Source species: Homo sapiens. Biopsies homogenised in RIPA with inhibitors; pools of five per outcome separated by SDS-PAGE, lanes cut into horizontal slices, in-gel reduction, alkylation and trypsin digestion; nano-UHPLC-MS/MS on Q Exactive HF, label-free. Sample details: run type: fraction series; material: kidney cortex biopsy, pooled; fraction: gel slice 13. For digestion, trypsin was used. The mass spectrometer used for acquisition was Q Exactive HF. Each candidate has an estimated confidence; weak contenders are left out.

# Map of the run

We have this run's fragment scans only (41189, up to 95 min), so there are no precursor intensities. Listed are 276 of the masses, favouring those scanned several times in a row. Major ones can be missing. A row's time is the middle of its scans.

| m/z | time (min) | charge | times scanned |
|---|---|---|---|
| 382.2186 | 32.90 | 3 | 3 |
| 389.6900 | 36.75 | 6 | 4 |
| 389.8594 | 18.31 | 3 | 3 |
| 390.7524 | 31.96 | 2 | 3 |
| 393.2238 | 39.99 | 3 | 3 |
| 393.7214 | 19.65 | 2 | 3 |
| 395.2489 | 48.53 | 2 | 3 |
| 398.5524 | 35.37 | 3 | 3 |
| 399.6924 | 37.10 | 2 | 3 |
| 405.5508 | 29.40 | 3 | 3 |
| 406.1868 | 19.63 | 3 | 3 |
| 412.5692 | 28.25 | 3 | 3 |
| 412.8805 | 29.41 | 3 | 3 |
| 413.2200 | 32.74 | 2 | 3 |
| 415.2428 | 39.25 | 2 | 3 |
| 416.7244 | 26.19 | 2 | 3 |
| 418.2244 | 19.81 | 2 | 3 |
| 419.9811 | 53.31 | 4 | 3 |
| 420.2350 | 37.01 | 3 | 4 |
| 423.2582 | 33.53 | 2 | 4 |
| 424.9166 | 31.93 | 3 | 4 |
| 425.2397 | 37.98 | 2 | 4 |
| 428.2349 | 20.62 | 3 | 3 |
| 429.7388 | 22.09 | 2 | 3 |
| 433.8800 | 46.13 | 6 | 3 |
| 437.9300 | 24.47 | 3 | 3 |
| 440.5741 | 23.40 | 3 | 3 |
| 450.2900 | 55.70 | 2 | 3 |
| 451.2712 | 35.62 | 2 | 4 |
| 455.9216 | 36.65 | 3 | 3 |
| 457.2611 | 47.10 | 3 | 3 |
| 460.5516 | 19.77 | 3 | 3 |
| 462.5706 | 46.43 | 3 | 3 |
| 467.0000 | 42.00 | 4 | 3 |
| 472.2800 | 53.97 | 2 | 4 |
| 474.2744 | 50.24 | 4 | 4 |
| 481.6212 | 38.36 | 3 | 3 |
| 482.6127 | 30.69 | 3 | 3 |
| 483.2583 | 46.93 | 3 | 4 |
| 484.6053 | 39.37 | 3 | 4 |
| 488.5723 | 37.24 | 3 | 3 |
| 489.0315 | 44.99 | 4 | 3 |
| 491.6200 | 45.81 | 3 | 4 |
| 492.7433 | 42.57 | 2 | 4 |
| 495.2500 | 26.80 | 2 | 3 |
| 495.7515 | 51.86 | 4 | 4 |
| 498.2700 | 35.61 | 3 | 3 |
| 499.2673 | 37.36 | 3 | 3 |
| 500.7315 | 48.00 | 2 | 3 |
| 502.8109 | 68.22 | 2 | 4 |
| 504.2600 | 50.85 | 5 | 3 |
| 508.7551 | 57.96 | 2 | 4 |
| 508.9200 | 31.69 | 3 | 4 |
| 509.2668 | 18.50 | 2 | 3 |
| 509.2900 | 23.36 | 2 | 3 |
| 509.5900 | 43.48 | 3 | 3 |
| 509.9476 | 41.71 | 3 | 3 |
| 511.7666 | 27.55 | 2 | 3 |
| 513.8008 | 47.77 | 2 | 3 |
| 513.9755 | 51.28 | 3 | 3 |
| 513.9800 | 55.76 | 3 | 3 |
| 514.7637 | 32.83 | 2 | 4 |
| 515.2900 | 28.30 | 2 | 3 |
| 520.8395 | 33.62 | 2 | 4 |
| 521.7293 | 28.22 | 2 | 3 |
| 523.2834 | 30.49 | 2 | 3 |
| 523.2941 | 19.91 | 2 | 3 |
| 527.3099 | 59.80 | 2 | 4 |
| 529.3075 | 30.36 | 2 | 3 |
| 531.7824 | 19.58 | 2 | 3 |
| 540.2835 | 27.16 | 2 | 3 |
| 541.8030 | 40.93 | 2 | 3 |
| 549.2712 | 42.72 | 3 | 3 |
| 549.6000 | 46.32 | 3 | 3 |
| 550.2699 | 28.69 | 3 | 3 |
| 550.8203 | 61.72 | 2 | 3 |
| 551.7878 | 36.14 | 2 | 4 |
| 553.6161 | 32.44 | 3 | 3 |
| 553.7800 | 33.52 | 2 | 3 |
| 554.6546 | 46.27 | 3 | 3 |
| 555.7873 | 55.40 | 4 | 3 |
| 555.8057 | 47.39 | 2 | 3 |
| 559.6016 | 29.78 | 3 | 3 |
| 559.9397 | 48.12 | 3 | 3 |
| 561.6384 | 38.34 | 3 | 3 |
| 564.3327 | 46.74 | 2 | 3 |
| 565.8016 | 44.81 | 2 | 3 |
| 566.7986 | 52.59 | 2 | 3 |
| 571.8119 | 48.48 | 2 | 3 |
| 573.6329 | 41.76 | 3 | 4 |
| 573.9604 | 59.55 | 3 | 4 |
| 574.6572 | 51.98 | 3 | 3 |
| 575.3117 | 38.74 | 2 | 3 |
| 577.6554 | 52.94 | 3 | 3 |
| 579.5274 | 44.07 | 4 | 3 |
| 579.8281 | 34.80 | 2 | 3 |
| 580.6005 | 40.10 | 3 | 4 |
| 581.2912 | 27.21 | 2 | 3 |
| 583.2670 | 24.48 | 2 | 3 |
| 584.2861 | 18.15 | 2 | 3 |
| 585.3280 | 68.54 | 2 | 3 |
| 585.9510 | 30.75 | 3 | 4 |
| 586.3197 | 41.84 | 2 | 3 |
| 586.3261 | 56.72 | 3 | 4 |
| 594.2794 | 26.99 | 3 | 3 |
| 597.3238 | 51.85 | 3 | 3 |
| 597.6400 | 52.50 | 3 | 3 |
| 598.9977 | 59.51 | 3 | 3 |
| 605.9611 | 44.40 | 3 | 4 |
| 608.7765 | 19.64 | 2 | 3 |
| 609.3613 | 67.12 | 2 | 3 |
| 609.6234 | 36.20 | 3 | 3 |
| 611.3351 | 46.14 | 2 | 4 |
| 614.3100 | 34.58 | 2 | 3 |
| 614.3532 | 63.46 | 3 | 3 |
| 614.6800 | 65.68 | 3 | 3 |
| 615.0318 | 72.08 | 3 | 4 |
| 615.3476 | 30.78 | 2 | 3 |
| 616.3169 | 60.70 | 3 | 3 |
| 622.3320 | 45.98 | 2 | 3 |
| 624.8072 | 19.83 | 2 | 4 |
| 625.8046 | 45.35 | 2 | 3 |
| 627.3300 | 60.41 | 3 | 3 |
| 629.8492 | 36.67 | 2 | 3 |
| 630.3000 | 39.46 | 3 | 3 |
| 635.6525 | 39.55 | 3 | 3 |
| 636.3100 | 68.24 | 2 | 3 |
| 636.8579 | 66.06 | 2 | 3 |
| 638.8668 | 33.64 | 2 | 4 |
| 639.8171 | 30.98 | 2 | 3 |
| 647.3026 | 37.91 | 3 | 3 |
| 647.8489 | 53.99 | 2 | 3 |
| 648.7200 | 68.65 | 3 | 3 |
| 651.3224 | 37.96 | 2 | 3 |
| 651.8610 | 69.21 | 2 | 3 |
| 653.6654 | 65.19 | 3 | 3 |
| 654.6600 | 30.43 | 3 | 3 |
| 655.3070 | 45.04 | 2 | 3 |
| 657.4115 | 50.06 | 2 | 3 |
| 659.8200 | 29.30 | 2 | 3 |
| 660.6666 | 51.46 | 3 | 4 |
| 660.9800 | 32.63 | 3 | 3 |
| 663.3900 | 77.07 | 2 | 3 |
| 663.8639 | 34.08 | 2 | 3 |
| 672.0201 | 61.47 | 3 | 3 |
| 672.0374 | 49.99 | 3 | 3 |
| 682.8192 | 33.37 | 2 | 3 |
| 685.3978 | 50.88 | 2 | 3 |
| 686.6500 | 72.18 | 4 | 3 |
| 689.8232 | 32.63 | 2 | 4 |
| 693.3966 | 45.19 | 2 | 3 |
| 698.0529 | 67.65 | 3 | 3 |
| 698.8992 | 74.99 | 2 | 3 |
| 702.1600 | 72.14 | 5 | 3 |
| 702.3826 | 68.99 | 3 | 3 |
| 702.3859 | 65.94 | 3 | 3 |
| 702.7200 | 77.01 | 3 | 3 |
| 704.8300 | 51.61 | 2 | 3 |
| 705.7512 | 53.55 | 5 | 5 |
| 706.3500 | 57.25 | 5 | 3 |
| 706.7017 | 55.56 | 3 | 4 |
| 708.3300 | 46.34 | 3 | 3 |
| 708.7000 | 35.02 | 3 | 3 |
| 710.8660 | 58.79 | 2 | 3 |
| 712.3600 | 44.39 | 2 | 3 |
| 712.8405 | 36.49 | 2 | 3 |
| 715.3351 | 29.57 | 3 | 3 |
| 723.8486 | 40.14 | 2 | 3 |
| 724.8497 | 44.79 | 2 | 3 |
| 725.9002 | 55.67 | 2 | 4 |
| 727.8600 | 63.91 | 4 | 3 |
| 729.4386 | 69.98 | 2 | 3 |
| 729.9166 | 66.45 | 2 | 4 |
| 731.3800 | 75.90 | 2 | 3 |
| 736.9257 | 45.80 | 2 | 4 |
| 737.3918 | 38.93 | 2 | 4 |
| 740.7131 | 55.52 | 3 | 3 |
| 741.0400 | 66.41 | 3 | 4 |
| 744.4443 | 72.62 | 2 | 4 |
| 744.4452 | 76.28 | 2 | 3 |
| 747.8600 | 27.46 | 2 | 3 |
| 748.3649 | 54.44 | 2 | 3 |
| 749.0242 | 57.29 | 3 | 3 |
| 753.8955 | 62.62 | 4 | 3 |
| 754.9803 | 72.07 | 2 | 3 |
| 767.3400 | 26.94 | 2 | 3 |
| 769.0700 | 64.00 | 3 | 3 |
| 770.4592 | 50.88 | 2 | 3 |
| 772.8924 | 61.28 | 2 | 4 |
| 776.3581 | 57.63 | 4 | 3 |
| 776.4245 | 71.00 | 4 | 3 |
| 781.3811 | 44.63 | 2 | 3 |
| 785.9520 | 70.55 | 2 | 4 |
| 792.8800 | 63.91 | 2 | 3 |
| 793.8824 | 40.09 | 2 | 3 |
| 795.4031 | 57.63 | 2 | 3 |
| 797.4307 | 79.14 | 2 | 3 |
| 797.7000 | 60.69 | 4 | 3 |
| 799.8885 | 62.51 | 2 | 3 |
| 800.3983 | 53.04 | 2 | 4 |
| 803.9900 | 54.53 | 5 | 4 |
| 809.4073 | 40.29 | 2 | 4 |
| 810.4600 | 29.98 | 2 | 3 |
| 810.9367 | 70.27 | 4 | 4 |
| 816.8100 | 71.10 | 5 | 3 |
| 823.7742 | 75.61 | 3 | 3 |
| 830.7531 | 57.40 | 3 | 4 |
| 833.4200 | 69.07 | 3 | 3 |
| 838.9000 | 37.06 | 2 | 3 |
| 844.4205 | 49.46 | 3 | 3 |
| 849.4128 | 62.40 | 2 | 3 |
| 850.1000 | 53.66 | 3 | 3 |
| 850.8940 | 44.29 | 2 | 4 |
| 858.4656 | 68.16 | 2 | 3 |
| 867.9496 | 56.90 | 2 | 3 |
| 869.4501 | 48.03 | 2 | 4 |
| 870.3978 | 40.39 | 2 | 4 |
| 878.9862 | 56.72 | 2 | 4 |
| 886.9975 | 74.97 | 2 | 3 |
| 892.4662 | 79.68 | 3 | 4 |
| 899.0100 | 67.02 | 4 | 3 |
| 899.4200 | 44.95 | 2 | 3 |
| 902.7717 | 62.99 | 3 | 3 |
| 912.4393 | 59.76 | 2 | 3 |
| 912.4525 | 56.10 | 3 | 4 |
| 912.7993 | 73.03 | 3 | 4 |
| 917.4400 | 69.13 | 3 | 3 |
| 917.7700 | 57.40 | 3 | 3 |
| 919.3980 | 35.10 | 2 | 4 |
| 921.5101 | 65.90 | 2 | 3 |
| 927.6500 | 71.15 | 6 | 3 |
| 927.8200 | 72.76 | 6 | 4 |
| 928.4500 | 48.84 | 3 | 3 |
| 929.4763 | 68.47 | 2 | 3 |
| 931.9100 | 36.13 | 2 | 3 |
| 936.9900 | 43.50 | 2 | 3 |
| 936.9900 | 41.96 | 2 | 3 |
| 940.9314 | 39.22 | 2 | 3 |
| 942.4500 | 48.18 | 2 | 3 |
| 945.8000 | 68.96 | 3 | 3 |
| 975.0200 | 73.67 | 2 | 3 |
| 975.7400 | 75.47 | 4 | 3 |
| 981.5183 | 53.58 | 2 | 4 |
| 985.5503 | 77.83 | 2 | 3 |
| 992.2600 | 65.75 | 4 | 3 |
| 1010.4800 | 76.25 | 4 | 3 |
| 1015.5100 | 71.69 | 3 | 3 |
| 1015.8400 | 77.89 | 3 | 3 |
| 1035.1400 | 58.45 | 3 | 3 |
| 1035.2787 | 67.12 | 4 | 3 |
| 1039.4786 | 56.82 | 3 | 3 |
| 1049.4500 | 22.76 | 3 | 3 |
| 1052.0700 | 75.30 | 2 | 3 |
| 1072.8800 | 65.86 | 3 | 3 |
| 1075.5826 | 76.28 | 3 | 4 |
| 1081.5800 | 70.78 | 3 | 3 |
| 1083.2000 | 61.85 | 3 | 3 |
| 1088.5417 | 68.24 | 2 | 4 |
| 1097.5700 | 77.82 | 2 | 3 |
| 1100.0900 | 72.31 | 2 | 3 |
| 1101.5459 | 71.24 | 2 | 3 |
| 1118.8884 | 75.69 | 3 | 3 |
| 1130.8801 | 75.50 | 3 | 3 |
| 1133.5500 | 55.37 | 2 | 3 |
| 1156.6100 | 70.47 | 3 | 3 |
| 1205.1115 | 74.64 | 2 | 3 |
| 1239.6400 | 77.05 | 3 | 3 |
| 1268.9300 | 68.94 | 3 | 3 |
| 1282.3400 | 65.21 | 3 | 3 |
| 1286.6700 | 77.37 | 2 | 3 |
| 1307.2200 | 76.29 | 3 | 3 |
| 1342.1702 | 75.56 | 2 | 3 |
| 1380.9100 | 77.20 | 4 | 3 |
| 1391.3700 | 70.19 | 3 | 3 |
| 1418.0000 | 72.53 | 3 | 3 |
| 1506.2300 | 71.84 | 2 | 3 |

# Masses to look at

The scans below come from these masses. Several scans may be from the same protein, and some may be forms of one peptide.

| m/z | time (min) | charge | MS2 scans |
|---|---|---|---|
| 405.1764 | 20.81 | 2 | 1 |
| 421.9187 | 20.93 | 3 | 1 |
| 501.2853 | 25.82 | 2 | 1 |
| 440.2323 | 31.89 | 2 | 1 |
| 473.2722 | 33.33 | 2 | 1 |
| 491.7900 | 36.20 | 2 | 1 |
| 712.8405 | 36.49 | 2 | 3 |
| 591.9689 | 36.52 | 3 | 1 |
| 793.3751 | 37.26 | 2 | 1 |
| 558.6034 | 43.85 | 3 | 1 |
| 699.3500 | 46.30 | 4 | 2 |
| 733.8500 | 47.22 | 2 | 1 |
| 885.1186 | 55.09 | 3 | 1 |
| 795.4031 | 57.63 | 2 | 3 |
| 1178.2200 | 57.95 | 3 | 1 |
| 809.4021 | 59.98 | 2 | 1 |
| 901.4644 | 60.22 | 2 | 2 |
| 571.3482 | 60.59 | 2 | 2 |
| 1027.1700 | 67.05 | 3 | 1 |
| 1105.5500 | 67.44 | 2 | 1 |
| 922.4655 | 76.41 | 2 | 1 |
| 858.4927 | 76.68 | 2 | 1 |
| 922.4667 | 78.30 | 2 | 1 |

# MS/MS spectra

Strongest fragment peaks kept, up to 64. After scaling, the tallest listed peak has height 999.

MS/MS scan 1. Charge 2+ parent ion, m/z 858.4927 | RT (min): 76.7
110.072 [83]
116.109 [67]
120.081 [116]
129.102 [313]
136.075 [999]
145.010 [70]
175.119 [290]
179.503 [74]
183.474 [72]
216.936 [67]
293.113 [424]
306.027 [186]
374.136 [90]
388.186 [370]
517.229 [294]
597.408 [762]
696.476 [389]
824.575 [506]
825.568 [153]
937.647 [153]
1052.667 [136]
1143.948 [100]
Assignments:
y1 175.119
y5 597.408
y6 696.476
y7 824.575
y8 937.647
b3 388.186
b4 517.229
internal-YE 293.113
immonium F 120.081
immonium Y 136.075
Possible peptides:
1. [Gln->pyro-Glu]-QLYEFDIKVPLLVR [99%]

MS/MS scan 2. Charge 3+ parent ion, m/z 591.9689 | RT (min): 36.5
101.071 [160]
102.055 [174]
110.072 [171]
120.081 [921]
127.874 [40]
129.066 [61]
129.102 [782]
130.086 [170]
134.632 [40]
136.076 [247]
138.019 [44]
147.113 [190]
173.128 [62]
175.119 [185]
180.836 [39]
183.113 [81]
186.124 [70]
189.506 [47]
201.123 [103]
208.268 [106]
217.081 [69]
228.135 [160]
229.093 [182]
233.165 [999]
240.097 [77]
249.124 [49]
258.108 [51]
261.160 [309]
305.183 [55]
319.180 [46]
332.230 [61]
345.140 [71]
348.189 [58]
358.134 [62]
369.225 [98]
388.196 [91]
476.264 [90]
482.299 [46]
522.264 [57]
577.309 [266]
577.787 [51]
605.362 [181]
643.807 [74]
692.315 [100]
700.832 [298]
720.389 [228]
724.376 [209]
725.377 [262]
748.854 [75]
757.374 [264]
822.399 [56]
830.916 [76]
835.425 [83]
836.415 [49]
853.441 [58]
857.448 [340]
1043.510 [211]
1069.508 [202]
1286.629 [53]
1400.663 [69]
Assignments:
y1 147.113
y3 332.230
y6 605.362
y7 720.389
y8 857.448
y9++ 522.264
y11++ 643.807
y12 1400.663
y12++ 700.832
y13++ 757.374
y14++ 830.916
b2 261.160
y1-H2O 129.102
y1-NH3 130.086
y10-H2O++ 577.787
y12-NH3++ 692.315
y13-NH3++ 748.854
y14-NH3++ 822.399
a2 233.165
internal-GK 186.124
internal-IN 228.135
internal-NN 229.093
internal-NNE 358.134
immonium E 102.055
immonium H 110.072
immonium F 120.081
Possible peptides:
1. IFINNEWHDSVSGKK [99%]

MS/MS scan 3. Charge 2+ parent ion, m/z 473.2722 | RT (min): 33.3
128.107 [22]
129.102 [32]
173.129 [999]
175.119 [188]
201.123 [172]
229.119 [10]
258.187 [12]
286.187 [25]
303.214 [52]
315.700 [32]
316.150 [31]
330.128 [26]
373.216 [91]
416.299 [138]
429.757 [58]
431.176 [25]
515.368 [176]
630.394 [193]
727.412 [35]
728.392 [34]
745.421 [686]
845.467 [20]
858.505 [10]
Assignments:
y1 175.119
y2 303.214
y3 416.299
y4 515.368
y4++ 258.187
y5 630.394
y5++ 315.700
y6 745.421
y6++ 373.216
y7 858.505
y7++ 429.757
b2 201.123
b3 316.150
b4 431.176
y2-NH3 286.187
y6-H2O 727.412
y6-NH3 728.392
a2 173.129
internal-LD 229.119
internal-DDV 330.128
Possible peptides:
1. SLDDVIKR [99%]

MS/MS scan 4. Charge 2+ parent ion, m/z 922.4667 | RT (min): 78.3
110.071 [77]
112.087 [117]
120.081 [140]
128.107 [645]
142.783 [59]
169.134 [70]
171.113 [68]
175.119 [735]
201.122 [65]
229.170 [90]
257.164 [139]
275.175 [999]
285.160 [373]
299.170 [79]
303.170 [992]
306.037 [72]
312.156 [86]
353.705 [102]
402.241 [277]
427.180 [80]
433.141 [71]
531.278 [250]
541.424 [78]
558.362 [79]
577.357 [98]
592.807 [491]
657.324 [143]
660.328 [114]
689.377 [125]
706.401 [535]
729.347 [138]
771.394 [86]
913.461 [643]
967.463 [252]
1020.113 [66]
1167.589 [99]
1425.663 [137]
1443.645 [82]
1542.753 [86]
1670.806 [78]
Assignments:
y1 175.119
y4 577.357
y5 706.401
y9++ 592.807
y10++ 657.324
y12++ 771.394
b2 303.170
b3 402.241
b4 531.278
b5 660.328
y5-NH3 689.377
y7-NH3 967.463
y9-NH3 1167.589
y11-NH3 1425.663
y13-H2O 1670.806
b2-H2O 285.160
b6-H2O 729.347
a1 128.107
a2 275.175
precursor-H2O++ 913.461
internal-SI 201.122
immonium R-NH3 112.087
immonium F 120.081
Possible peptides:
1. [Acetyl]-IFVEESIYDEFVRR [90%]

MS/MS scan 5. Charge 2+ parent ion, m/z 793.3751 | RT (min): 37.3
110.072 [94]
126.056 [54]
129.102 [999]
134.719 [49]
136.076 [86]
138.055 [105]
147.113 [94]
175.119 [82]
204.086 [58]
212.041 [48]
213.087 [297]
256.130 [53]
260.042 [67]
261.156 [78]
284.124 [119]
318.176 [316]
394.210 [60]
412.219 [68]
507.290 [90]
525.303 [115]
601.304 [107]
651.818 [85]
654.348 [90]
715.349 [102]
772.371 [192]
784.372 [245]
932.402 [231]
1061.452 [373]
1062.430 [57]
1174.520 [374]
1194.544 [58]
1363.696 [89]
Assignments:
y1 147.113
y2 261.156
y3 318.176
y5 601.304
y7 715.349
y8 772.371
y9 932.402
y10 1061.452
y11 1174.520
y12++ 651.818
b2 213.087
b3 284.124
b4 412.219
b5 525.303
b6 654.348
y1-H2O 129.102
b4-H2O 394.210
b5-H2O 507.290
a3 256.130
precursor-H2O++ 784.372
Possible peptides:
1. [Delta:H(2)C(2)]-EGAKLEC[Carbamidomethyl]GGGPWGNK [90%]

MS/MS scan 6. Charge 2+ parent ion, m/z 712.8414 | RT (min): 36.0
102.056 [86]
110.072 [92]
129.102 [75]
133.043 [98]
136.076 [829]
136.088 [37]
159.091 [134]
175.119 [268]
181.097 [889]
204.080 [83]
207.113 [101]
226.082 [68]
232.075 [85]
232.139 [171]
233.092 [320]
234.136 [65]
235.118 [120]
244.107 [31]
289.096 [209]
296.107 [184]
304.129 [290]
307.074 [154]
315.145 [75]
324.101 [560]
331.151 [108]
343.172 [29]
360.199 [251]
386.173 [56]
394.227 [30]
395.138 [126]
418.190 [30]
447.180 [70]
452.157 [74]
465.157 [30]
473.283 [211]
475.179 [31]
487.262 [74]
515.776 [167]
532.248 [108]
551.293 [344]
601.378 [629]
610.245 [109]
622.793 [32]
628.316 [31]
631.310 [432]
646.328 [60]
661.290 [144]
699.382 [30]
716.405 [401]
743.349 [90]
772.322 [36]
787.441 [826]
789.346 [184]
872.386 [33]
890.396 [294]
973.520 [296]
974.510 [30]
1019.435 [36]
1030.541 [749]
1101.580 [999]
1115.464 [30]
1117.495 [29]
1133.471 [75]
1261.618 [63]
Assignments:
y1 175.119
y2 232.139
y3 360.199
y4 473.283
y5 601.378
y6 716.405
y7 787.441
y7++ 394.227
y8 973.520
y8++ 487.262
y9 1030.541
y9++ 515.776
y10 1101.580
y10++ 551.293
y11 1261.618
y11++ 631.310
b2 324.101
b3 395.138
b4 452.157
y3-NH3 343.172
y6-NH3 699.382
y11-NH3++ 622.793
a2 296.107
internal-C[Carbamidomethyl]A-CO 204.080
internal-C[Carbamidomethyl]A 232.075
internal-GW 244.107
internal-C[Carbamidomethyl]AG 289.096
internal-AGW 315.145
internal-C[Carbamidomethyl]AGW 475.179
immonium C(cam) 133.043
immonium Y 136.076
immonium W 159.091
Possible peptides:
1. YC[Carbamidomethyl]AGWADKIQGR [99%]

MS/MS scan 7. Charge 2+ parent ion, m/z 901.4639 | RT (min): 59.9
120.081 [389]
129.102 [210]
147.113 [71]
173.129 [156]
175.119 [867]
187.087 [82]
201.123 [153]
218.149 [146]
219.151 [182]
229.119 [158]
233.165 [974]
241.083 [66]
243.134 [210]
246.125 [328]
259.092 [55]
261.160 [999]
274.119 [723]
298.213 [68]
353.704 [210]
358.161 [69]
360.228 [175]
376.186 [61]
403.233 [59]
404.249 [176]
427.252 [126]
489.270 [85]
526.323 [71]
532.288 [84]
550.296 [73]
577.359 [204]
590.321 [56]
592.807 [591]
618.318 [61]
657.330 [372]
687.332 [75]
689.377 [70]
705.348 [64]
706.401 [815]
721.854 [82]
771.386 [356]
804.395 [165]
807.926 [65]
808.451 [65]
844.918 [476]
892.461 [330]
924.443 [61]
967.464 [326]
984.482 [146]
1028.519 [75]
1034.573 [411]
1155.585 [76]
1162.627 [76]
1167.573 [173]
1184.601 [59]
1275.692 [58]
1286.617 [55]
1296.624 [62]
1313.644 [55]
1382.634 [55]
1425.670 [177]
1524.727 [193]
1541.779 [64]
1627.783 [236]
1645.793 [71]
Compared with scan 4, this peptide measures about 42.01 Da lighter. Recurring here: scan 4's y1, y4, y5, y9++, y10++ and y12++. Moved by the same mass: that scan's b2 to 261.160, b3 to 360.228, b4 to 489.270, b5 to 618.318.
Assignments:
y1 175.119
y4 577.359
y5 706.401
y7 984.482
y9 1184.601
y9++ 592.807
y10 1313.644
y10++ 657.330
y11++ 721.854
y12 1541.779
y12++ 771.386
y13++ 844.918
b2 261.160
b3 360.228
b4 489.270
b5 618.318
b6 705.348
b13 1627.783
y5-NH3 689.377
y6-NH3 804.395
y7-NH3 967.464
y9-NH3 1167.573
y10-NH3 1296.624
y11-NH3 1425.670
y12-NH3 1524.727
b6-H2O 687.332
a2 233.165
a5 590.321
precursor-H2O++ 892.461
internal-SI-CO 173.129
internal-SI 201.123
internal-VE 229.119
internal-EE-H2O 241.083
internal-EE 259.092
internal-VEE 358.161
internal-FVE 376.186
internal-EFVR 532.288
immonium F 120.081
Possible peptides:
1. IFVEESIYDEFVRR [99%]
Likely co-fragmented peptide: ALIEVLQPLIAEHQAR (2+, m/z 901.02): b3 298.213, b5 526.323, y9 1034.573, y10 1162.627

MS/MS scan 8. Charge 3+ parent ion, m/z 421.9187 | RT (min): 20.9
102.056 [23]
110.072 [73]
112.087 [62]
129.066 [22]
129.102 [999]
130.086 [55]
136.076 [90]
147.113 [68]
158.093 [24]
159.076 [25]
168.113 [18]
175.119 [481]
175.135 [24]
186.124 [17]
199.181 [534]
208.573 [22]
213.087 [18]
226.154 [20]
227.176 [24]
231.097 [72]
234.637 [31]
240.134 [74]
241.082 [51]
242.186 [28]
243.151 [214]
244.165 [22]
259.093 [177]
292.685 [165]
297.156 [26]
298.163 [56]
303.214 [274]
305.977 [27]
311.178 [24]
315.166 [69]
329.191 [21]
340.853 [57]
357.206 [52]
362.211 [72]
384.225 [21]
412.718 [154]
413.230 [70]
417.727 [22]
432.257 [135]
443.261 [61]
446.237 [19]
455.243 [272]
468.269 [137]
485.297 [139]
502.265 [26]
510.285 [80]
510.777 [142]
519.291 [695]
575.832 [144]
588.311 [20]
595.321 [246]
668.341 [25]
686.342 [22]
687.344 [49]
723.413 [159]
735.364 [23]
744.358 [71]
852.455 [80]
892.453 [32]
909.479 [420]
Assignments:
y1 175.119
y4 432.257
y5 595.321
y5++ 298.163
y6 723.413
y6++ 362.211
y10++ 519.291
y11++ 575.832
y11+++ 384.225
b2 227.176
y1-NH3 158.093
y10-H2O++ 510.285
y10-NH3++ 510.777
a2 199.181
internal-GVGT 315.166
immonium R-NH3 112.087
immonium Y 136.076
Possible peptides:
1. LLGVGTKYLGSR [99%]

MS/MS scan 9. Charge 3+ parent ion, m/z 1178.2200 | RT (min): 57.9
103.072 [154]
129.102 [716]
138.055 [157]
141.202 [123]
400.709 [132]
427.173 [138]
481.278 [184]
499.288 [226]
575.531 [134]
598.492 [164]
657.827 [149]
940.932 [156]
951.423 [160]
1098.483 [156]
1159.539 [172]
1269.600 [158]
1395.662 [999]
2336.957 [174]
Assignments:
y8 951.423
y9 1098.483
y12 1395.662
b5 499.288
b5-H2O 481.278
Possible peptides:
1. EGAKLEC[Carbamidomethyl]GGGPWGNKGYFVQPTVFSNVTDEMR picked at isotope +2 [40%]
2. EGAKLEC[Carbamidomethyl]GGGPWGN[Deamidated]KGYFVQPTVFSNVTDEMR picked at isotope +1 [15%]
Either deamidation, or the instrument picked a heavier isotope.

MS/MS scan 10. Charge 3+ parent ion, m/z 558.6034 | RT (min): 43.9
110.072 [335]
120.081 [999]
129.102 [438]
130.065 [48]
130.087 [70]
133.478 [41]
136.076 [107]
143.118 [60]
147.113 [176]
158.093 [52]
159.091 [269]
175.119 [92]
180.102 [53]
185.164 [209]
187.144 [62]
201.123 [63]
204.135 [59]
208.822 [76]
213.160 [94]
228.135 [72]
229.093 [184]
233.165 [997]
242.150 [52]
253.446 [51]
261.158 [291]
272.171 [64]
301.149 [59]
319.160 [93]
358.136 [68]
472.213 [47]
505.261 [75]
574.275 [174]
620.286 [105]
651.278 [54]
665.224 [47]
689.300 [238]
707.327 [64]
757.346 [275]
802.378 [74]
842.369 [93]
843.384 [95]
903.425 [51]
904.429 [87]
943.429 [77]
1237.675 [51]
Compared with scan 2, the neutral mass is about 100.10 Da lighter. Recurring here: that scan's b2 and y1. Moved by the same mass, divided by the ion's charge: that scan's y6 to 505.261 (y5 here), y7 to 620.286 (y6 here), y8 to 757.346 (y7 here), y9++ to 472.213 (y8++ here), y13++ to 707.327 (y12++ here).
Assignments:
y1 147.113
y2 204.135
y3 319.160
y5 505.261
y6 620.286
y7 757.346
y8 943.429
y8++ 472.213
y12++ 707.327
b2 261.158
y1-H2O 129.102
y1-NH3 130.087
y3-H2O 301.149
a2 233.165
internal-IN 228.135
internal-NN 229.093
internal-NNE 358.136
immonium H 110.072
immonium F 120.081
immonium W 159.091
Possible peptides:
1. IFINNEWHDSVS[Formyl]GK [90%]

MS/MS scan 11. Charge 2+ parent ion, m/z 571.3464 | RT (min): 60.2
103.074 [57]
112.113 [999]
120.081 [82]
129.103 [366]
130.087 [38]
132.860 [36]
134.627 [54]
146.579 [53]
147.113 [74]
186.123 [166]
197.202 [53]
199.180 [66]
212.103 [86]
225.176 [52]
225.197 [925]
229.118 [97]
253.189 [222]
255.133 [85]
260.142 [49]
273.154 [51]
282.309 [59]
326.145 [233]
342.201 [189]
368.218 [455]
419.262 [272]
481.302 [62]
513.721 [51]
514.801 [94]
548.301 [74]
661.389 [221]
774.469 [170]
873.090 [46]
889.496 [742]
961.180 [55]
Assignments:
y1 147.113
y4 419.262
y5 548.301
y6 661.389
y7 774.469
y8 889.496
b2 253.189
b3 368.218
b4 481.302
y1-H2O 129.103
y1-NH3 130.087
a1 112.113
a2 225.197
internal-GK 186.123
internal-LD 229.118
internal-SGK 273.154
internal-LDL 342.201
Possible peptides:
1. [Delta:H(2)C(2)]-ILDLIESGKK [65%]

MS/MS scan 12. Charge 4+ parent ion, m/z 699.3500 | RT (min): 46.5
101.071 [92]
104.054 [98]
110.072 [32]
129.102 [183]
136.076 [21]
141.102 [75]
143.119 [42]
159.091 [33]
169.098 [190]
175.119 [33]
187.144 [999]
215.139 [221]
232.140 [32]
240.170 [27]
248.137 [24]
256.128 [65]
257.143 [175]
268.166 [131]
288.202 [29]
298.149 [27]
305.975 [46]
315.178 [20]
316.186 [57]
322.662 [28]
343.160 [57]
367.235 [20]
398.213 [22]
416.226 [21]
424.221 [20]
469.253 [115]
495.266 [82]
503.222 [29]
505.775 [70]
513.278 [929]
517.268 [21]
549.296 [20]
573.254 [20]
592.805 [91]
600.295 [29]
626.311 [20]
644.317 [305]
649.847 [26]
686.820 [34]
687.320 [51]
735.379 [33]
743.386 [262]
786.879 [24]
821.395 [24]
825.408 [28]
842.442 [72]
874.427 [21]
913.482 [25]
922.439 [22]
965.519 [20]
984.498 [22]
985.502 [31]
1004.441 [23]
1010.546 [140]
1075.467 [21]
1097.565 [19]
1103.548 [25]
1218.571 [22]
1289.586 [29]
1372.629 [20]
Assignments: -
Possible peptides: no confident match

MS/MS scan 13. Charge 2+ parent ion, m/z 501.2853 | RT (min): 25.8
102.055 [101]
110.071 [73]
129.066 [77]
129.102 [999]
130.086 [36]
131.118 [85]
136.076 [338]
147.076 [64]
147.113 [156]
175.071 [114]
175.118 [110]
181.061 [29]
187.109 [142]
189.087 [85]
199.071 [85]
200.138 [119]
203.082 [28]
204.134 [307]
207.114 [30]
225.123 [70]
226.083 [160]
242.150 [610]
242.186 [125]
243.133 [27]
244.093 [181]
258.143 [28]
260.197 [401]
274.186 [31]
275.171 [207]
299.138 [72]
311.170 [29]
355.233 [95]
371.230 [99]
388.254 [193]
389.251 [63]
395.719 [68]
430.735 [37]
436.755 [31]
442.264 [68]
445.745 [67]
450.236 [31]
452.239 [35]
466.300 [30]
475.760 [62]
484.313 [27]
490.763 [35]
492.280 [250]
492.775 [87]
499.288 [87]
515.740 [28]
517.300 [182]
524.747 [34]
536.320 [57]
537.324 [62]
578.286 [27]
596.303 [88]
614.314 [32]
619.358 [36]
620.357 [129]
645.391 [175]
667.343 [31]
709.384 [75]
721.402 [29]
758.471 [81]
Assignments:
y1 147.113
y2 275.171
y3 388.254
b2 242.186
b4 499.288
b5 614.314
y1-H2O 129.102
y1-NH3 130.086
y2-NH3 258.143
y3-NH3 371.230
b5-H2O 596.303
b6-H2O 709.384
precursor-H2O++ 492.280
precursor-NH3++ 492.775
immonium E 102.055
Possible peptides:
1. KLQEDLQK [85%]
2. AGDKELQLK [5%]
Another sequence also explains some of the peaks.

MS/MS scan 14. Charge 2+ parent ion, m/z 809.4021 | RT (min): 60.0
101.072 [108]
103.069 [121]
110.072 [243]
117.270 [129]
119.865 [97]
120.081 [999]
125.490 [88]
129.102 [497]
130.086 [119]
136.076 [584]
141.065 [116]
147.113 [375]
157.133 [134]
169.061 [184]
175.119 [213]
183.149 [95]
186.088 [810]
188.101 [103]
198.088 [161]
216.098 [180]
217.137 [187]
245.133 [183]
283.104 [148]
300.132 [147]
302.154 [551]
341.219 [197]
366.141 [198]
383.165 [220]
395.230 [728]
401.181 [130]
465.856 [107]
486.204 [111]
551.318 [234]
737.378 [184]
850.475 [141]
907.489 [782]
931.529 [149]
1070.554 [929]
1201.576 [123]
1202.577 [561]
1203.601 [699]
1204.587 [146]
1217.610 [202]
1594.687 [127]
Assignments:
y1 147.113
y3 395.230
y5 551.318
y7 737.378
y8 850.475
y9 907.489
y10 1070.554
y11 1217.610
b2 186.088
b3 300.132
b4 401.181
y1-H2O 129.102
y1-NH3 130.086
b2-NH3 169.061
b3-NH3 283.104
b4-H2O 383.165
internal-NT-H2O 198.088
internal-NT 216.098
immonium F 120.081
immonium Y 136.076
Possible peptides:
1. ANNTFYGLS[Formyl]AGVFTK [90%]

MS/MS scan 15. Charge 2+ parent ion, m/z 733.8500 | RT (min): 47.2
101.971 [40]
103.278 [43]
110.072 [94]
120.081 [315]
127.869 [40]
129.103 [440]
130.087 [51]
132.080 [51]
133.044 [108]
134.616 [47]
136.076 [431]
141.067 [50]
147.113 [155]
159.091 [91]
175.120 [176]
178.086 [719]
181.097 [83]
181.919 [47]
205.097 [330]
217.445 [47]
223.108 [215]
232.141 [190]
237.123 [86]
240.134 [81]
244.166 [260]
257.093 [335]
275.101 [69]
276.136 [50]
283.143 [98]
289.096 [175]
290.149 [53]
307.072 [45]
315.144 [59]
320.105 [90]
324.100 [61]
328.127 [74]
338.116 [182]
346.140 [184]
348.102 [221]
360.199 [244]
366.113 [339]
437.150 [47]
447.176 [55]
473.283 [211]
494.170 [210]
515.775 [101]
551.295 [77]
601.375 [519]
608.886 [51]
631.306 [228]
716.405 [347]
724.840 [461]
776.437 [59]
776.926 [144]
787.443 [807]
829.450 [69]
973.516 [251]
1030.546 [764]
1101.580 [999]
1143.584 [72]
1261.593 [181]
Compared with scan 6, this peptide measures about 42.02 Da heavier. Recurring here: that scan's y6, y7, y8, y9, y9++, y10, y10++ and y11++. Moved by the same mass: scan 6's b2 to 366.113, b3 to 437.150, b4 to 494.170.
Assignments:
y1 175.120
y2 232.141
y3 360.199
y4 473.283
y5 601.375
y6 716.405
y7 787.443
y8 973.516
y9 1030.546
y9++ 515.775
y10 1101.580
y10++ 551.295
y11++ 631.306
b2 366.113
b3 437.150
b4 494.170
b2-H2O 348.102
a1 178.086
a2 338.116
precursor-H2O++ 724.840
internal-C[Carbamidomethyl]AG 289.096
internal-AGW 315.144
immonium C(cam) 133.044
immonium Y 136.076
immonium W 159.091
Possible peptides:
1. [Acetyl]-YC[Carbamidomethyl]AGWADKIQGR [90%]

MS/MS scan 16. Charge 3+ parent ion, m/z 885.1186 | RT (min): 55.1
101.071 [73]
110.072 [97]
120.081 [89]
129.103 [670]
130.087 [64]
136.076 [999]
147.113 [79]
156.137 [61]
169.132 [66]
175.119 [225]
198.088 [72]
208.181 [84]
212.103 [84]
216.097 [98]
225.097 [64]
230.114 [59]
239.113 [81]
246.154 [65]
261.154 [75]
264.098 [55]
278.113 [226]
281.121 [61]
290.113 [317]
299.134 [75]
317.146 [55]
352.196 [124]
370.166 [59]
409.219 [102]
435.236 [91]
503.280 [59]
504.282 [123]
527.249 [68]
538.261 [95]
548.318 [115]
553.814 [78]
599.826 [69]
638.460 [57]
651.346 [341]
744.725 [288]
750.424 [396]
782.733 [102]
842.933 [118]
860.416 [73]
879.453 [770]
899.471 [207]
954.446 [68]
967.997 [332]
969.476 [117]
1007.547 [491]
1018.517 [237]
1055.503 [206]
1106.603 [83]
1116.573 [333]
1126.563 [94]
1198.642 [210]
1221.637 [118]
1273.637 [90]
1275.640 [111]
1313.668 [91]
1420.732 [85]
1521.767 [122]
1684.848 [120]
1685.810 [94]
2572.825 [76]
Assignments:
y1 175.119
y2 246.154
y3 409.219
y4 538.261
y5 651.346
y6 750.424
y7 879.453
y8 1007.547
y8++ 504.282
y9 1106.603
y9++ 553.814
y10 1221.637
y12 1420.732
y13 1521.767
y14 1684.848
y14++ 842.933
y15++ 899.471
y16++ 967.997
y17++ 1018.517
y19++ 1116.573
y20+++ 782.733
b9 969.476
b3-H2O 290.113
internal-NP 212.103
internal-TH 239.113
internal-YN 278.113
internal-THI 352.196
internal-PVTH 435.236
internal-PVTHI 548.318
immonium Q 101.071
immonium H 110.072
immonium Y 136.076
Possible peptides:
1. GSYNPVTHIYTAQDVKEVIEYAR [90%]

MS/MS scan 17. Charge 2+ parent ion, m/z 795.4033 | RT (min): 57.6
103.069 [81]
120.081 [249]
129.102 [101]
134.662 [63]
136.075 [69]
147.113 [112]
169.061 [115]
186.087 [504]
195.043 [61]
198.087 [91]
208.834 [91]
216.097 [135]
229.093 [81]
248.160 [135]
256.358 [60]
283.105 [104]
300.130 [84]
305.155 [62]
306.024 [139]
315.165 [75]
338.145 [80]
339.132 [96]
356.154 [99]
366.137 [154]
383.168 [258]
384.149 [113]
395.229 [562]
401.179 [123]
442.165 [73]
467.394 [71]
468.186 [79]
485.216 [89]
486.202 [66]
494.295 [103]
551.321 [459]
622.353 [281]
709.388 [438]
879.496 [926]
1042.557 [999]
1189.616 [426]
Relative to scan 14, this peptide measures about 28.00 Da lighter. The peaks in common include that scan's b2, b3, b4, y1, y3 and y5. Moved by the same mass: scan 14's y7 to 709.388, y9 to 879.496, y10 to 1042.557, y11 to 1189.616.
Assignments:
y1 147.113
y2 248.160
y3 395.229
y4 494.295
y5 551.321
y6 622.353
y7 709.388
y9 879.496
y10 1042.557
y11 1189.616
b2 186.087
b3 300.130
b4 401.179
y1-H2O 129.102
b2-NH3 169.061
b3-NH3 283.105
b4-H2O 383.168
b4-NH3 384.149
internal-NT-H2O 198.087
internal-NT 216.097
internal-NN 229.093
internal-SAGV 315.165
immonium F 120.081
immonium Y 136.075
Possible peptides:
1. ANNTFYGLSAGVFTK [99%]

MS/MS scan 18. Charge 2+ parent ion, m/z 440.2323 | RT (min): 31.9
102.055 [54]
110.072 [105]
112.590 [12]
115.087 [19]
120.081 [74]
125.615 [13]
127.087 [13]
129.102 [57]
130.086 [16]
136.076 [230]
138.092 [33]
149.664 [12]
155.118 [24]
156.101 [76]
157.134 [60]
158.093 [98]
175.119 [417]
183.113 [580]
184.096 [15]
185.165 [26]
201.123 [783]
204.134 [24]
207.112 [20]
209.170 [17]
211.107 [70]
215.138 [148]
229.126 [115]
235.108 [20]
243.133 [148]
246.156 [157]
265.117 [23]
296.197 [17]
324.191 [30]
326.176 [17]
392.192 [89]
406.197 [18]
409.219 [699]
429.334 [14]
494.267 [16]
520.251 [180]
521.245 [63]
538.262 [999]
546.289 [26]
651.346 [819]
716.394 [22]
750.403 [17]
Against scan 16, this peptide measures about 1773.88 Da lighter. Recurring here: scan 16's y1, y2, y3, y4 and y5.
Assignments:
y1 175.119
y2 246.156
y3 409.219
y4 538.262
y5 651.346
y5++ 326.176
y1-NH3 158.093
y2-NH3 229.126
y3-NH3 392.192
y4-H2O 520.251
b2-H2O 211.107
b3-H2O 324.191
a1 102.055
a2 201.123
internal-YA-CO 207.112
internal-IE-CO 215.138
internal-YA 235.108
internal-IE 243.133
internal-IEY 406.197
immonium Y 136.076
Possible peptides:
1. EVIEYAR [99%]

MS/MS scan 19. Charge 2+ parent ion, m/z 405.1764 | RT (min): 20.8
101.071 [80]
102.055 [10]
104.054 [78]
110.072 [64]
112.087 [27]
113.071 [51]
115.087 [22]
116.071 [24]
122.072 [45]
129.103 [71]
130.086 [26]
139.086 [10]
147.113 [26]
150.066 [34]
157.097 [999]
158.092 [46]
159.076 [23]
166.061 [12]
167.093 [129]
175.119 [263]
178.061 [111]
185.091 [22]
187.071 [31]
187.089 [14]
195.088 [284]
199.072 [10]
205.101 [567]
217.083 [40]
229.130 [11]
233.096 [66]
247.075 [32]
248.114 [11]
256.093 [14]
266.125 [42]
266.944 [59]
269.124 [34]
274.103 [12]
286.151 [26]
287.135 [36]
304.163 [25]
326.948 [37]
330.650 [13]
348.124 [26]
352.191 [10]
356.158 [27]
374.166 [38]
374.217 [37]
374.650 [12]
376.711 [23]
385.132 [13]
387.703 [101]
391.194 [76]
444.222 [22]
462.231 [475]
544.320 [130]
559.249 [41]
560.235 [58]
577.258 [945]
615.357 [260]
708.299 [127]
Assignments:
y1 175.119
y2 304.163
y3 391.194
y4 462.231
y5 577.258
y6 708.299
b2 233.096
b3 348.124
y1-NH3 158.092
y2-H2O 286.151
y2-NH3 287.135
y3-NH3 374.166
y4-H2O 444.222
y5-H2O 559.249
y5-NH3 560.235
a2 205.101
internal-AS 159.076
internal-DA 187.071
internal-SE-H2O 199.072
internal-SE 217.083
internal-MD 247.075
internal-DAS-H2O 256.093
internal-DAS 274.103
immonium E 102.055
immonium M 104.054
immonium R-NH3 112.087
Possible peptides:
1. TMDASER [99%]

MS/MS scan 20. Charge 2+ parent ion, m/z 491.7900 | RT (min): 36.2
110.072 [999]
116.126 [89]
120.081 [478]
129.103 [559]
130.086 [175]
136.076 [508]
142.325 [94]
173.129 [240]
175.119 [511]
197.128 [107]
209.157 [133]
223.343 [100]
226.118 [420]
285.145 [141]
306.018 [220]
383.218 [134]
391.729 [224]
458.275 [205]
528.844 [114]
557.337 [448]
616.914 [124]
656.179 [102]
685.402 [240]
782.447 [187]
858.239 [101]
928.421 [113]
Assignments:
y1 175.119
y4 458.275
y5 557.337
y6 685.402
y7 782.447
y7++ 391.729
y7-NH3++ 383.218
a2 173.129
Possible peptides:
1. SIPQVSPVR [90%]

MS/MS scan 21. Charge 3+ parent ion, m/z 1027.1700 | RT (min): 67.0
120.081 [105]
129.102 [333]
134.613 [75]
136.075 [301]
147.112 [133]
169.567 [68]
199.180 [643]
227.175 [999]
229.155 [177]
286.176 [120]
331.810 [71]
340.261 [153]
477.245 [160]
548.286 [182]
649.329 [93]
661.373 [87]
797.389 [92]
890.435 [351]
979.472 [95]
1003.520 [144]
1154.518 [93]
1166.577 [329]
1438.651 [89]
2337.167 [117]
Assignments:
y1 147.112
y4 477.245
y5 548.286
y6 661.373
y8 890.435
y9 1003.520
y10 1166.577
b2 227.175
b3 340.261
y1-H2O 129.102
a2 199.180
internal-LAT 286.176
immonium Y 136.075
Possible peptides:
1. LLLATM[Oxidation]ESMN[Deamidated]GGKLYSNAYLNDLAGC[Carbamidomethyl]IK picked at isotope +2 [55%]
2. LLLATM[Oxidation]ESMNGGKLYSN[Deamidated]AYLNDLAGC[Carbamidomethyl]IK picked at isotope +2 [25%]
3. LLLATM[Oxidation]ESMNGGKLYSNAYLNDLAGC[Carbamidomethyl]IK picked at isotope +3 [5%]
Either deamidation, or the instrument picked a heavier isotope.

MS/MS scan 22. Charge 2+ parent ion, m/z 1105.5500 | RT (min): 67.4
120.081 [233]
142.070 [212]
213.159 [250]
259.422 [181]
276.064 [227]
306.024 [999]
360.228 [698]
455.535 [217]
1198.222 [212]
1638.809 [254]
Assignments: -
Possible peptides: none found

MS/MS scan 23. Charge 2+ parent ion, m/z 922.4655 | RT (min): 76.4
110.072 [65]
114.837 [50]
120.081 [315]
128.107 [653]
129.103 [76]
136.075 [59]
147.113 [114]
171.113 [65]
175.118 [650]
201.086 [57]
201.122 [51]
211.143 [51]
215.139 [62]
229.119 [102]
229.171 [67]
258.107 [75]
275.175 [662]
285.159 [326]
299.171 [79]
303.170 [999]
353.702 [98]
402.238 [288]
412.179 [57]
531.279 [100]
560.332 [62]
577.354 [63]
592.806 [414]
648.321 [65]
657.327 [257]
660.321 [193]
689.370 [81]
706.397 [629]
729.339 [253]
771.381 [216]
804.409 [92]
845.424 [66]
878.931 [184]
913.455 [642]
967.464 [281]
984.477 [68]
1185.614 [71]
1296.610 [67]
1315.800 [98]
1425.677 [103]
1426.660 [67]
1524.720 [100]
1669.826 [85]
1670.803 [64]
Same precursor as scan 4, but 2 min earlier. Recurring here: that scan's b4, b5, y1, y4, y5, y9++, y10++ and y12++.
Assignments:
y1 175.118
y4 577.354
y5 706.397
y7 984.477
y9++ 592.806
y10++ 657.327
y12++ 771.381
b2 303.170
b3 402.238
b4 531.279
b5 660.321
b13 1669.826
y4-NH3 560.332
y5-NH3 689.370
y6-NH3 804.409
y7-NH3 967.464
y10-NH3 1296.610
y10-H2O++ 648.321
y11-NH3 1425.677
y12-NH3 1524.720
y13-H2O 1670.803
b2-H2O 285.159
b6-H2O 729.339
a1 128.107
a2 275.175
precursor-H2O++ 913.455
internal-SI 201.122
internal-VE 229.119
immonium F 120.081
immonium Y 136.075
Possible peptides:
1. [Acetyl]-IFVEESIYDEFVRR [90%]

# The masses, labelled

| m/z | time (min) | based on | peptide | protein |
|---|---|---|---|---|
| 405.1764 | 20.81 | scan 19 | TMDASER | ALDH1A1 |
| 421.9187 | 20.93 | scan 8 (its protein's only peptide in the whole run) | LLGVGTKYLGSR | GBP4 (rests on one peptide) |
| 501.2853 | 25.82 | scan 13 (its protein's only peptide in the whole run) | KLQEDLQK | SIPA1 (rests on one peptide) |
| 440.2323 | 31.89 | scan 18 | EVIEYAR | HEXA |
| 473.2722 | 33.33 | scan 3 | SLDDVIKR | ALDH1A1 |
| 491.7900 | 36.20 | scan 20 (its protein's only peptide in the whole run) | SIPQVSPVR | CPN1 (rests on one peptide) |
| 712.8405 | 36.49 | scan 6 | YC[Carbamidomethyl]AGWADKIQGR | ALDH1A1 |
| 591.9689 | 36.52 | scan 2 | IFINNEWHDSVSGKK | ALDH1A1 |
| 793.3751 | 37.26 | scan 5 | [Delta:H(2)C(2)]-EGAKLEC[Carbamidomethyl]GGGPWGNK | ALDH1A1 |
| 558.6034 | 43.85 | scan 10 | IFINNEWHDSVS[Formyl]GK | ALDH1A1 |
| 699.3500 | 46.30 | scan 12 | unknown | - |
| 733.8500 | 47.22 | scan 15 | [Acetyl]-YC[Carbamidomethyl]AGWADKIQGR | ALDH1A1 |
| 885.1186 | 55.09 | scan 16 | GSYNPVTHIYTAQDVKEVIEYAR | HEXA |
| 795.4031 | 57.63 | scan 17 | ANNTFYGLSAGVFTK | ALDH1A1 |
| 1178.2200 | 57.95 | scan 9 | EGAKLEC[Carbamidomethyl]GGGPWGNKGYFVQPTVFSNVTDEMR picked at isotope +2 (only a guess) | ALDH1A1, if the peptide is right |
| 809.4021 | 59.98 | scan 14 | ANNTFYGLS[Formyl]AGVFTK | ALDH1A1 |
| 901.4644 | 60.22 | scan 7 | IFVEESIYDEFVRR | ALDH1A1 |
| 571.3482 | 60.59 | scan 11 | [Delta:H(2)C(2)]-ILDLIESGKK (uncertain) | ALDH1A1, if the peptide is right |
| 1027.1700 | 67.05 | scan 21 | LLLATM[Oxidation]ESMN[Deamidated]GGKLYSNAYLNDLAGC[Carbamidomethyl]IK picked at isotope +2 (uncertain) | ALDH1A1 |
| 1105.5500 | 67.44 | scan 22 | unknown | - |
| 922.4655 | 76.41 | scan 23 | [Acetyl]-IFVEESIYDEFVRR | ALDH1A1 |
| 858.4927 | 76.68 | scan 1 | [Gln->pyro-Glu]-QLYEFDIKVPLLVR | GNS |
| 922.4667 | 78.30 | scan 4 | [Acetyl]-IFVEESIYDEFVRR | ALDH1A1 |

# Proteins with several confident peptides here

- Scans 2, 3, 4, 5, 6, 7, 10, 14, 15, 17, 19, 21 and 23: 9 peptides of Aldehyde dehydrogenase 1A1 (ALDH1A1, P00352). These scans cover residues 23-37, 79-85, 101-128, 132-143, 309-322, 364-378 and 413-435 of its 501 residues. Scans 9 and 11 may belong here too.
- Scans 16 and 18: 2 peptides of Beta-hexosaminidase subunit alpha (HEXA, P06865). These scans cover residues 225-247 of its 529 residues.